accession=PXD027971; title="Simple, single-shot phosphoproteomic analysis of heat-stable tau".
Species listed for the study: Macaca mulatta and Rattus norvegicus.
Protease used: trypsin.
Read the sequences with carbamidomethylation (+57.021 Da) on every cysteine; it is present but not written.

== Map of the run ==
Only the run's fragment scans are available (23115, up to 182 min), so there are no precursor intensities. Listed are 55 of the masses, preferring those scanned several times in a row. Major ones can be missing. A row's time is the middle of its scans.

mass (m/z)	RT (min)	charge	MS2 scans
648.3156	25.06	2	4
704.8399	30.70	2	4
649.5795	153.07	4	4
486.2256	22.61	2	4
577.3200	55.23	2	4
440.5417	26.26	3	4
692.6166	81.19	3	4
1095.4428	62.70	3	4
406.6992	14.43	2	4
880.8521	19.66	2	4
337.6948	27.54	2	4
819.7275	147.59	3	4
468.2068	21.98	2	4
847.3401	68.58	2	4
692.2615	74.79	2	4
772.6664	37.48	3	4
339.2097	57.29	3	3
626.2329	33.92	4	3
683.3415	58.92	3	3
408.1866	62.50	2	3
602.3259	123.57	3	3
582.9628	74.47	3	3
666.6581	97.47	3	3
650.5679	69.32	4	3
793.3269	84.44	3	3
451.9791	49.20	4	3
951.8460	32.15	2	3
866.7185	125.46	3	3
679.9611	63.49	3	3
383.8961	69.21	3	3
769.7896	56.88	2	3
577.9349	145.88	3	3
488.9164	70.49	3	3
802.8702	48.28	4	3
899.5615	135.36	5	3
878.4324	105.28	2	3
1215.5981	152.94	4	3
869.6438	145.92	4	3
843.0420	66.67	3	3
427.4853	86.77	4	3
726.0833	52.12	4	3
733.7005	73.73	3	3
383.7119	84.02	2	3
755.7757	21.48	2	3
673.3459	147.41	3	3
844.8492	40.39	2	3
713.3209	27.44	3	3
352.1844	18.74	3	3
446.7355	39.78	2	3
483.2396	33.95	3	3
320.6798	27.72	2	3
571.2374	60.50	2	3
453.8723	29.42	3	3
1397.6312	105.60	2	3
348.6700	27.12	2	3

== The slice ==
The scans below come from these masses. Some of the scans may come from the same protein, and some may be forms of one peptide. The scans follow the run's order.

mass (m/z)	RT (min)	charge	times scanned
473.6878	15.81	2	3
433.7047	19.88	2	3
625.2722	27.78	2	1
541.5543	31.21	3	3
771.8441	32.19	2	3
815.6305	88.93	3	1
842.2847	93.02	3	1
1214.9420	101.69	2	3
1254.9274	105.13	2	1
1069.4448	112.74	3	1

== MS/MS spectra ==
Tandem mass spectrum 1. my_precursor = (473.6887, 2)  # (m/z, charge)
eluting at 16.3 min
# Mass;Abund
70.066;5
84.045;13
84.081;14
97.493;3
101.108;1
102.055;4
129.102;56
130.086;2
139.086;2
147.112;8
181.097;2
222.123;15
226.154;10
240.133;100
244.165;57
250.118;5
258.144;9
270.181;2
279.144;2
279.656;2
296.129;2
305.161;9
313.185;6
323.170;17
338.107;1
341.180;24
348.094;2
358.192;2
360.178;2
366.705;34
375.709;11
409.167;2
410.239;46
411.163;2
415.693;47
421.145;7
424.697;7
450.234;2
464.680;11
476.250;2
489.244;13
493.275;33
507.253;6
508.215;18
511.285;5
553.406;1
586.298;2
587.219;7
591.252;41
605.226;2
Candidate sequences:
- EKT(ph)PS(ph)PK, 0.99
Ion assignments: 70.07 (imm(P)) | 84.05 (imm(E-H2O)) | 84.08 (imm(K-NH3)) | 101.11 (imm(K)) | 102.06 (a1) | 129.10 (y1-H2O) | 130.09 (y1-NH3) | 147.11 (y1) | 226.15 (y2-H2O) | 240.13 (b2-H2O) | 244.17 (y2) | 258.14 (b2) | 296.13 (y5-H3PO4++) | 313.19 (y3-H3PO4) | 341.18 (b3-H3PO4) | 360.18 (y6-H3PO4++) | 409.17 (y6++) | 410.24 (y4-H3PO4) | 411.16 (y3) | 421.15 (b3-H2O) | 424.70 (precursor-H3PO4++) | 464.68 (precursor-H2O++) | 508.22 (y4) | 591.25 (y5-H3PO4) | 605.23 (b5-H3PO4)

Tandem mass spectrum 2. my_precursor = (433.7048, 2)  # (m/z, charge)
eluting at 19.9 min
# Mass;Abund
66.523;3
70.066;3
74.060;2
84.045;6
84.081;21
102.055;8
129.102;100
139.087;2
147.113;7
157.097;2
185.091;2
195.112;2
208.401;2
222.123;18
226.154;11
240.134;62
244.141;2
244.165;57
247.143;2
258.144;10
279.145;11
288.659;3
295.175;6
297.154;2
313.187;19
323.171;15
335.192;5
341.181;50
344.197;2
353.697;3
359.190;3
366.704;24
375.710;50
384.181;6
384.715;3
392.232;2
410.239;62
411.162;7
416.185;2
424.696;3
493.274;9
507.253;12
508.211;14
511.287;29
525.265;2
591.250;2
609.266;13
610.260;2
Against scan 1, this peptide measures about 79.97 Da lighter. The peaks in common include that scan's b2, y1, y2, y3 and y4.
Candidate sequences:
- EKTPS(ph)PK, 0.99
Ion assignments: 70.07 (imm(P)) | 74.06 (imm(T)) | 84.05 (imm(E-H2O)) | 84.08 (imm(K-NH3)) | 102.06 (a1) | 129.10 (y1-H2O) | 147.11 (y1) | 226.15 (y2-H2O) | 240.13 (b2-H2O) | 244.17 (y2) | 258.14 (b2) | 313.19 (y3-H3PO4) | 341.18 (b3-H2O) | 359.19 (b3) | 384.72 (precursor-H3PO4++) | 410.24 (y4-H3PO4) | 411.16 (y3) | 424.70 (precursor-H2O++) | 508.21 (y4) | 511.29 (y5-H3PO4) | 525.27 (b5-H3PO4) | 591.25 (y5-H2O) | 609.27 (y5)

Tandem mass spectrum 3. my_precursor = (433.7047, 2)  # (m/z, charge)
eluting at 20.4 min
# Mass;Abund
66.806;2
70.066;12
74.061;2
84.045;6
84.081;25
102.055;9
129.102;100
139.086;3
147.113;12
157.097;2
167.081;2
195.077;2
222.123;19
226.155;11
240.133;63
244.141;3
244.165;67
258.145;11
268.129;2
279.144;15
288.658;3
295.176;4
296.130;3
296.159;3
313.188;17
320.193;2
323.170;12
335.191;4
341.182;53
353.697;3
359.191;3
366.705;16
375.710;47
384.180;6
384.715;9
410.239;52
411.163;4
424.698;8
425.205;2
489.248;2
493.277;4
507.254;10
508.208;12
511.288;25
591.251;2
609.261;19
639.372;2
Same precursor as scan 2. Recurring here: that scan's b2, b3, y1, y2, y3 and y5.
Candidate sequences:
- EKTPS(ph)PK, 0.99
Ion assignments: 70.07 (imm(P)) | 74.06 (imm(T)) | 84.05 (imm(E-H2O)) | 84.08 (imm(K-NH3)) | 102.06 (a1) | 129.10 (y1-H2O) | 147.11 (y1) | 226.16 (y2-H2O) | 240.13 (b2-H2O) | 244.17 (y2) | 258.15 (b2) | 296.13 (y5-H2O++) | 313.19 (y3-H3PO4) | 320.19 (y6-H3PO4++) | 341.18 (b3-H2O) | 359.19 (b3) | 384.72 (precursor-H3PO4++) | 410.24 (y4-H3PO4) | 411.16 (y3) | 424.70 (precursor-H2O++) | 511.29 (y5-H3PO4) | 591.25 (y5-H2O) | 609.26 (y5)

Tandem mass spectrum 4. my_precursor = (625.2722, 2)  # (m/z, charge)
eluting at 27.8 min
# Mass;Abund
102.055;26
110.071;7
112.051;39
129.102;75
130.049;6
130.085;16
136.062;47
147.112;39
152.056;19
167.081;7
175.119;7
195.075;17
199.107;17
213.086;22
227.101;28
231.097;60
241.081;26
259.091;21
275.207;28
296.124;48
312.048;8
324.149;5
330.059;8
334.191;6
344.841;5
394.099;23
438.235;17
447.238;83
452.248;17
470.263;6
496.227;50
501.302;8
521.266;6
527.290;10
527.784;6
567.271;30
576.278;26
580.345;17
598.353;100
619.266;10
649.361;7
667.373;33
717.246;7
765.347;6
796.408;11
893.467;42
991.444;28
Candidate sequences:
- EEPES(ph)PPEKK, 0.99
Ion assignments: 102.06 (a1) | 129.10 (y1-H2O) | 130.09 (y1-NH3) | 147.11 (y1) | 199.11 (int. EP-CO) | 227.10 (int. EP) | 231.10 (a2) | 241.08 (b2-H2O) | 259.09 (b2) | 275.21 (y2) | 334.19 (y6-H3PO4++) | 394.10 (int. PES(ph)) | 447.24 (y8-H3PO4++) | 452.25 (int. PPEK) | 496.23 (y8++) | 501.30 (y4) | 576.28 (precursor-H3PO4++) | 580.35 (y5-H2O) | 598.35 (y5) | 667.37 (y6-H3PO4) | 717.25 (int. PES(ph)PPE) | 765.35 (y6) | 893.47 (y8-H3PO4) | 991.44 (y8)

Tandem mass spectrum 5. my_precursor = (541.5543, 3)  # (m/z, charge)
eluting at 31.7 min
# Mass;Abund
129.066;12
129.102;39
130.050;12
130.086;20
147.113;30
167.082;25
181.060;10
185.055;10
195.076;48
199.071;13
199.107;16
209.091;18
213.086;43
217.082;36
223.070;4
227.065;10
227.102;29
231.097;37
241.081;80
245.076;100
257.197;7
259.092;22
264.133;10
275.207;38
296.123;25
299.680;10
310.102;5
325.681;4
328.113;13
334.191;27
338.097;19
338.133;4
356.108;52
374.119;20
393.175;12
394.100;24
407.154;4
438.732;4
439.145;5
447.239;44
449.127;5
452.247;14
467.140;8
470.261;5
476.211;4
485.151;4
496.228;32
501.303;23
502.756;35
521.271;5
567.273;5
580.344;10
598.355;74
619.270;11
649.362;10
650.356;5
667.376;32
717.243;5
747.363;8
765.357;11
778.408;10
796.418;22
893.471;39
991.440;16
Relative to scan 4, the neutral mass is about 373.11 Da heavier. Recurring here: scan 4's b2, y1, y2, y4, y5, y6, y8 and y8++.
Candidate sequences:
- EEDEEPES(ph)PPEKK, 0.99
Ion assignments: 129.10 (y1-H2O) | 130.09 (y1-NH3) | 147.11 (y1) | 199.11 (int. EP-CO) | 209.09 (int. EP-H2O) | 217.08 (int. ED-CO) | 227.07 (int. ED-H2O) | 227.10 (int. EP) | 231.10 (a2) | 241.08 (b2-H2O) | 245.08 (int. ED) | 257.20 (y2-H2O) | 259.09 (b2) | 275.21 (y2) | 299.68 (y5++) | 334.19 (y6-H3PO4++) | 356.11 (b3-H2O) | 374.12 (b3) | 394.10 (int. PES(ph)) | 447.24 (y8-H3PO4++) | 452.25 (int. PPEK) | 485.15 (b4-H2O) | 496.23 (y8++) | 501.30 (y4) | 580.34 (y5-H2O) | 598.36 (y5) | 667.38 (y6-H3PO4) | 717.24 (int. PES(ph)PPE) | 765.36 (y6) | 796.42 (y7-H3PO4) | 893.47 (y8-H3PO4) | 991.44 (y8)

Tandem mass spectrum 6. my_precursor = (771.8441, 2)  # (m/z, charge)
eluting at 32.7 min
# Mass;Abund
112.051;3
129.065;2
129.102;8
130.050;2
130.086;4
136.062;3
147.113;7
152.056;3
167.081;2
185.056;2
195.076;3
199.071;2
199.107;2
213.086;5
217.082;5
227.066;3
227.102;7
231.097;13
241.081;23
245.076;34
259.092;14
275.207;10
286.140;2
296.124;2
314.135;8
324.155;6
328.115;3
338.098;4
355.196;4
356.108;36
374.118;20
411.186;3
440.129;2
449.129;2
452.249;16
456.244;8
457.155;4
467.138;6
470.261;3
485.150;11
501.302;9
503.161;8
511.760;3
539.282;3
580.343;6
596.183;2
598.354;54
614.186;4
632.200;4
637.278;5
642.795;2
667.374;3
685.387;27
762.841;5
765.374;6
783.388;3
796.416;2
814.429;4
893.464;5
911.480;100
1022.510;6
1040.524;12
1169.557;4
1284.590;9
Against scan 5, the neutral mass is about 79.97 Da lighter. Shared peaks include scan 5's b2, b3, y1, y2, y4 and y5. Shifted by that mass, divided by the ion's charge: that scan's y6 to 685.39, y8 to 911.48, y8++ to 456.24.
Candidate sequences:
- EEDEEPESPPEKK, 0.99
Ion assignments: 129.10 (y1-H2O) | 130.09 (y1-NH3) | 147.11 (y1) | 199.07 (int. ES-H2O) | 199.11 (int. EP-CO) | 217.08 (int. ES) | 227.07 (int. ED-H2O) | 227.10 (int. EP) | 231.10 (a2) | 241.08 (b2-H2O) | 245.08 (int. ED) | 259.09 (b2) | 275.21 (y2) | 296.12 (int. PES-H2O) | 314.14 (int. PES) | 324.16 (int. PPE) | 355.20 (int. PEK) | 356.11 (b3-H2O) | 374.12 (b3) | 411.19 (int. PESP) | 452.25 (int. PPEK) | 456.24 (y8++) | 485.15 (b4-H2O) | 501.30 (y4) | 503.16 (b4) | 511.76 (y9-H2O++) | 580.34 (y5-H2O) | 598.35 (y5) | 614.19 (b5-H2O) | 632.20 (b5) | 637.28 (int. PESPPE) | 642.80 (y11++) | 667.37 (y6-H2O) | 685.39 (y6) | 762.84 (precursor-H2O++) | 796.42 (y7-H2O) | 814.43 (y7) | 893.46 (y8-H2O) | 911.48 (y8) | 1022.51 (y9-H2O) | 1040.52 (y9) | 1169.56 (y10) | 1284.59 (y11)

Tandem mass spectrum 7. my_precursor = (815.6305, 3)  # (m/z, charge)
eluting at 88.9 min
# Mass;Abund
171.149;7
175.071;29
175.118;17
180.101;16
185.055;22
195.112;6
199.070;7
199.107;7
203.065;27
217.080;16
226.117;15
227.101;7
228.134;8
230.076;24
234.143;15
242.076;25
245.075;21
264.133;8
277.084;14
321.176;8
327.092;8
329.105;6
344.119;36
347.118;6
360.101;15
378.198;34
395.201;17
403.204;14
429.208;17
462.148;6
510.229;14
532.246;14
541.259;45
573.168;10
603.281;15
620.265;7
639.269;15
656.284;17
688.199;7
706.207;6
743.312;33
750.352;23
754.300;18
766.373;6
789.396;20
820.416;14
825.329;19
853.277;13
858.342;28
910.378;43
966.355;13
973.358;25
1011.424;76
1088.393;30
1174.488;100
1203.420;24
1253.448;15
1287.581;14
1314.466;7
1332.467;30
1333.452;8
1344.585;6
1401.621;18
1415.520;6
Candidate sequences:
- DSGSDEDFLM(ox)EDDDDSDYGSSK, 0.99
Ion assignments: 175.07 (a2) | 185.06 (b2-H2O) | 203.07 (b2) | 217.08 (int. DE-CO) | 234.14 (y2) | 242.08 (b3-H2O) | 245.08 (int. DE) | 277.08 (int. M(ox)E) | 321.18 (y3) | 329.11 (b4-H2O) | 347.12 (b4) | 360.10 (int. DED) | 378.20 (y4) | 462.15 (b5) | 541.26 (y5) | 573.17 (b6-H2O) | 656.28 (y6) | 688.20 (b7-H2O) | 706.21 (b7) | 743.31 (y7) | 853.28 (b8) | 858.34 (y8) | 966.36 (b9) | 973.36 (y9) | 1088.39 (y10) | 1203.42 (y11) | 1314.47 (y12-H2O) | 1332.47 (y12)
Another precursor seems to contribute: NDGGIYTCFAENNR (2+, m/z 815.85): 175.12 (y1) | 230.08 (b2) | 344.12 (b4) | 403.20 (y3) | 532.25 (y4) | 603.28 (y5) | 620.27 (b6) | 750.35 (y6) | 910.38 (y7) | 1011.42 (y8) | 1174.49 (y9) | 1344.59 (y11) | 1401.62 (y12)

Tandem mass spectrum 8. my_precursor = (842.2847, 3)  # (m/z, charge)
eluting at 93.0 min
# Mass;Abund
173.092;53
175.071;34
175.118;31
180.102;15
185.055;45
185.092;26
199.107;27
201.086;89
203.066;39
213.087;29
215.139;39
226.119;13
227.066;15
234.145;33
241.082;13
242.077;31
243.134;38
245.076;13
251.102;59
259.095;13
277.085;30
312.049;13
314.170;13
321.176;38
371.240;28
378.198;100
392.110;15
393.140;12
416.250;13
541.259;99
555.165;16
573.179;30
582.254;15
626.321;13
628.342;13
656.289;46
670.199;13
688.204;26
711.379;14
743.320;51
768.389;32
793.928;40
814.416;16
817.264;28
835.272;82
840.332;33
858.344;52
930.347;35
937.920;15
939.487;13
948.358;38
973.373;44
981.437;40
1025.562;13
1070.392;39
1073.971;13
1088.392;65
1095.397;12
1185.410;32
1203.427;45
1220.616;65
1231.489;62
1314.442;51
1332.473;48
Compared with scan 7, this peptide measures about 79.96 Da heavier. Shared peaks include that scan's y5, y6, y7, y8, y9, y10, y11 and y12.
Candidate sequences:
- DS(ph)GSDEDFLM(ox)EDDDDSDYGSSK, 0.55
- DSGS(ph)DEDFLM(ox)EDDDDSDYGSSK, 0.45
Too few site-determining ions to place the modification firmly.
Ion assignments (best match): 175.07 (int. SS) | 185.06 (b2-H3PO4) | 203.07 (int. SD) | 227.07 (int. DE-H2O) | 234.15 (y2) | 242.08 (b3-H3PO4) | 245.08 (int. DE) | 277.09 (int. M(ox)E) | 321.18 (y3) | 378.20 (y4) | 392.11 (int. M(ox)ED) | 541.26 (y5) | 573.18 (b6-H3PO4) | 656.29 (y6) | 688.20 (b7-H3PO4) | 743.32 (y7) | 835.27 (b8-H3PO4) | 840.33 (y8-H2O) | 858.34 (y8) | 948.36 (b9-H3PO4) | 973.37 (y9) | 1070.39 (y10-H2O) | 1088.39 (y10) | 1095.40 (b10-H3PO4) | 1185.41 (y11-H2O) | 1203.43 (y11) | 1314.44 (y12-H2O) | 1332.47 (y12)

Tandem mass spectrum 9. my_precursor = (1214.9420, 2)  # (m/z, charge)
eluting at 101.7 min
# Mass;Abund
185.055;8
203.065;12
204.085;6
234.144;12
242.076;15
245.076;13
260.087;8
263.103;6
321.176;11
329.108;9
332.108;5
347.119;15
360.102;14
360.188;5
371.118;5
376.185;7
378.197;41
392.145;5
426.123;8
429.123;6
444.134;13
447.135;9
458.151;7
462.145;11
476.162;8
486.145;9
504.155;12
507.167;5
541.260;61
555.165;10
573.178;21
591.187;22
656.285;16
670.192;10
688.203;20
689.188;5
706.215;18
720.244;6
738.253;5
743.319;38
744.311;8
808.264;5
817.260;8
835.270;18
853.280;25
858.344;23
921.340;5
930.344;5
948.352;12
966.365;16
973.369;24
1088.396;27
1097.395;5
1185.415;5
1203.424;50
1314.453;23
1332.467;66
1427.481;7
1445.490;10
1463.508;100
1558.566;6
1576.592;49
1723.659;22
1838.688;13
Against scan 7, this peptide measures about 16.00 Da lighter. Recurring here: scan 7's y5, y6, y7, y8, y9, y10, y11 and y12.
Candidate sequences:
- DSGSDEDFLMEDDDDSDYGSSK, 0.99
Ion assignments: 185.06 (b2-H2O) | 203.07 (b2) | 234.14 (y2) | 242.08 (b3-H2O) | 245.08 (int. DE) | 260.09 (b3) | 263.10 (int. DF) | 321.18 (y3) | 329.11 (b4-H2O) | 332.11 (int. SDE) | 347.12 (b4) | 360.10 (int. DED) | 360.19 (y4-H2O) | 376.19 (int. DFL) | 378.20 (y4) | 392.15 (int. EDF) | 444.13 (b5-H2O) | 447.14 (int. SDED) | 462.15 (b5) | 507.17 (int. DEDF) | 541.26 (y5) | 573.18 (b6-H2O) | 591.19 (b6) | 656.29 (y6) | 688.20 (b7-H2O) | 706.22 (b7) | 743.32 (y7) | 835.27 (b8-H2O) | 853.28 (b8) | 858.34 (y8) | 948.35 (b9-H2O) | 966.37 (b9) | 973.37 (y9) | 1088.40 (y10) | 1185.42 (y11-H2O) | 1203.42 (y11) | 1314.45 (y12-H2O) | 1332.47 (y12) | 1445.49 (y13-H2O) | 1463.51 (y13) | 1558.57 (y14-H2O) | 1576.59 (y14) | 1723.66 (y15) | 1838.69 (y16)

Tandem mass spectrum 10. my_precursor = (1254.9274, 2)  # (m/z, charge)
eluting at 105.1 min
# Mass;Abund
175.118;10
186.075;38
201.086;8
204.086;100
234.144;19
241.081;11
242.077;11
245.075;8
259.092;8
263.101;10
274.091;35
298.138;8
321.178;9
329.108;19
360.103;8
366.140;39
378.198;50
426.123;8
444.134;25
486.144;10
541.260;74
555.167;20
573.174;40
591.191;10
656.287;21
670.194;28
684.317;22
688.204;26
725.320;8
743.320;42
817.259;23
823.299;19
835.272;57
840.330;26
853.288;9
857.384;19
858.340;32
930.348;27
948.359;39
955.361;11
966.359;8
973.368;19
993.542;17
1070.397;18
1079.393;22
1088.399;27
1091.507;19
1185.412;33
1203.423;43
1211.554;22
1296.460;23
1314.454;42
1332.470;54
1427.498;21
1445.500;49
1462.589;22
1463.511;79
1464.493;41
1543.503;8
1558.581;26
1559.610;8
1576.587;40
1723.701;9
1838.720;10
Compared with scan 9, this peptide measures about 79.97 Da heavier. The peaks in common include scan 9's y7, y8, y9, y10, y11, y12, y13 and y14.
Candidate sequences:
- DSGS(ph)DEDFLMEDDDDSDYGSSK, 0.55
- DS(ph)GSDEDFLMEDDDDSDYGSSK, 0.45
Too few site-determining ions to place the modification firmly.
Ion assignments (best match): 234.14 (y2) | 242.08 (b3-H2O) | 245.08 (int. DE) | 263.10 (int. DF) | 321.18 (y3) | 329.11 (b4-H3PO4) | 360.10 (int. DED) | 378.20 (y4) | 444.13 (b5-H3PO4) | 541.26 (y5) | 573.17 (b6-H3PO4) | 656.29 (y6) | 688.20 (b7-H3PO4) | 743.32 (y7) | 835.27 (b8-H3PO4) | 840.33 (y8-H2O) | 858.34 (y8) | 948.36 (b9-H3PO4) | 955.36 (y9-H2O) | 973.37 (y9) | 1070.40 (y10-H2O) | 1079.39 (b10-H3PO4) | 1088.40 (y10) | 1185.41 (y11-H2O) | 1203.42 (y11) | 1314.45 (y12-H2O) | 1332.47 (y12) | 1445.50 (y13-H2O) | 1463.51 (y13) | 1558.58 (y14-H2O) | 1576.59 (y14)

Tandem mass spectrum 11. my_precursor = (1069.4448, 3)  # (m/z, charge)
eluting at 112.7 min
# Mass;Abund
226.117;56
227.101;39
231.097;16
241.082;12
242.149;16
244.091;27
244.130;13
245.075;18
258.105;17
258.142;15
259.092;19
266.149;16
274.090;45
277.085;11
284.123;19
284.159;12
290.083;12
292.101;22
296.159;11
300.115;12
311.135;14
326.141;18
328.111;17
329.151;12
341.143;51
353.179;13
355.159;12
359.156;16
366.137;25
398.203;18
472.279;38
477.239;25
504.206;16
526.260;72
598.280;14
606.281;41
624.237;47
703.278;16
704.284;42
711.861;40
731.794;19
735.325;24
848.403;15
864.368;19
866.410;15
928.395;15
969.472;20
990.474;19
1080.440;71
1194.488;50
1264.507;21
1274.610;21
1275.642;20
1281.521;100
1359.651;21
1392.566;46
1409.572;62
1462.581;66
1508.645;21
Candidate sequences:
- SLS(ph)QQPQDTFDLEEVQSNSEEEESQSR, 0.55
- S(ph)LSQQPQDTFDLEEVQSNSEEEESQSR, 0.35
Too few site-determining ions to place the modification firmly.
Ion assignments (best match): 226.12 (int. QP) | 231.10 (int. EE-CO) | 241.08 (int. EE-H2O) | 244.09 (int. QD) | 259.09 (int. EE) | 341.14 (int. PQD) | 359.16 (y6-H2O++) | 398.20 (b4-H3PO4) | 477.24 (y4) | 526.26 (b5-H3PO4) | 606.28 (y5) | 624.24 (b5) | 703.28 (b6-H2O) | 704.28 (int. PQDTFD) | 735.33 (y6) | 864.37 (y7) | 1080.44 (y9) | 1194.49 (y10) | 1281.52 (y11) | 1409.57 (y12) | 1508.65 (y13)

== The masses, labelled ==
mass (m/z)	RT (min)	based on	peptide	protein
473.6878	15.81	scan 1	EKT(ph)PS(ph)PK	NUCKS1
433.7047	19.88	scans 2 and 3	EKTPS(ph)PK	NUCKS1
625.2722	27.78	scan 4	EEPES(ph)PPEKK	NUCKS1
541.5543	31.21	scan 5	EEDEEPES(ph)PPEKK	NUCKS1
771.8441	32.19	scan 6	EEDEEPESPPEKK	NUCKS1
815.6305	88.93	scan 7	DSGSDEDFLM(ox)EDDDDSDYGSSK	NUCKS1
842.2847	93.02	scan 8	DS(ph)GSDEDFLM(ox)EDDDDSDYGSSK (site uncertain)	NUCKS1
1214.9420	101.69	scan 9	DSGSDEDFLMEDDDDSDYGSSK	NUCKS1
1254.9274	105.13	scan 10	DSGS(ph)DEDFLMEDDDDSDYGSSK (site uncertain)	NUCKS1
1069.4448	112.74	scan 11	SLS(ph)QQPQDTFDLEEVQSNSEEEESQSR (site uncertain)	TESPA1

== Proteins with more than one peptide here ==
- Scans 1, 2, 3, 4, 5, 6, 7, 8, 9 and 10: 4 peptides of Nuclear casein kinase and cyclin dependent kinase substrate 1 (NUCKS1, A0A5F7ZFR6). These scans cover residues 134-155 and 205-224 of its 248 residues.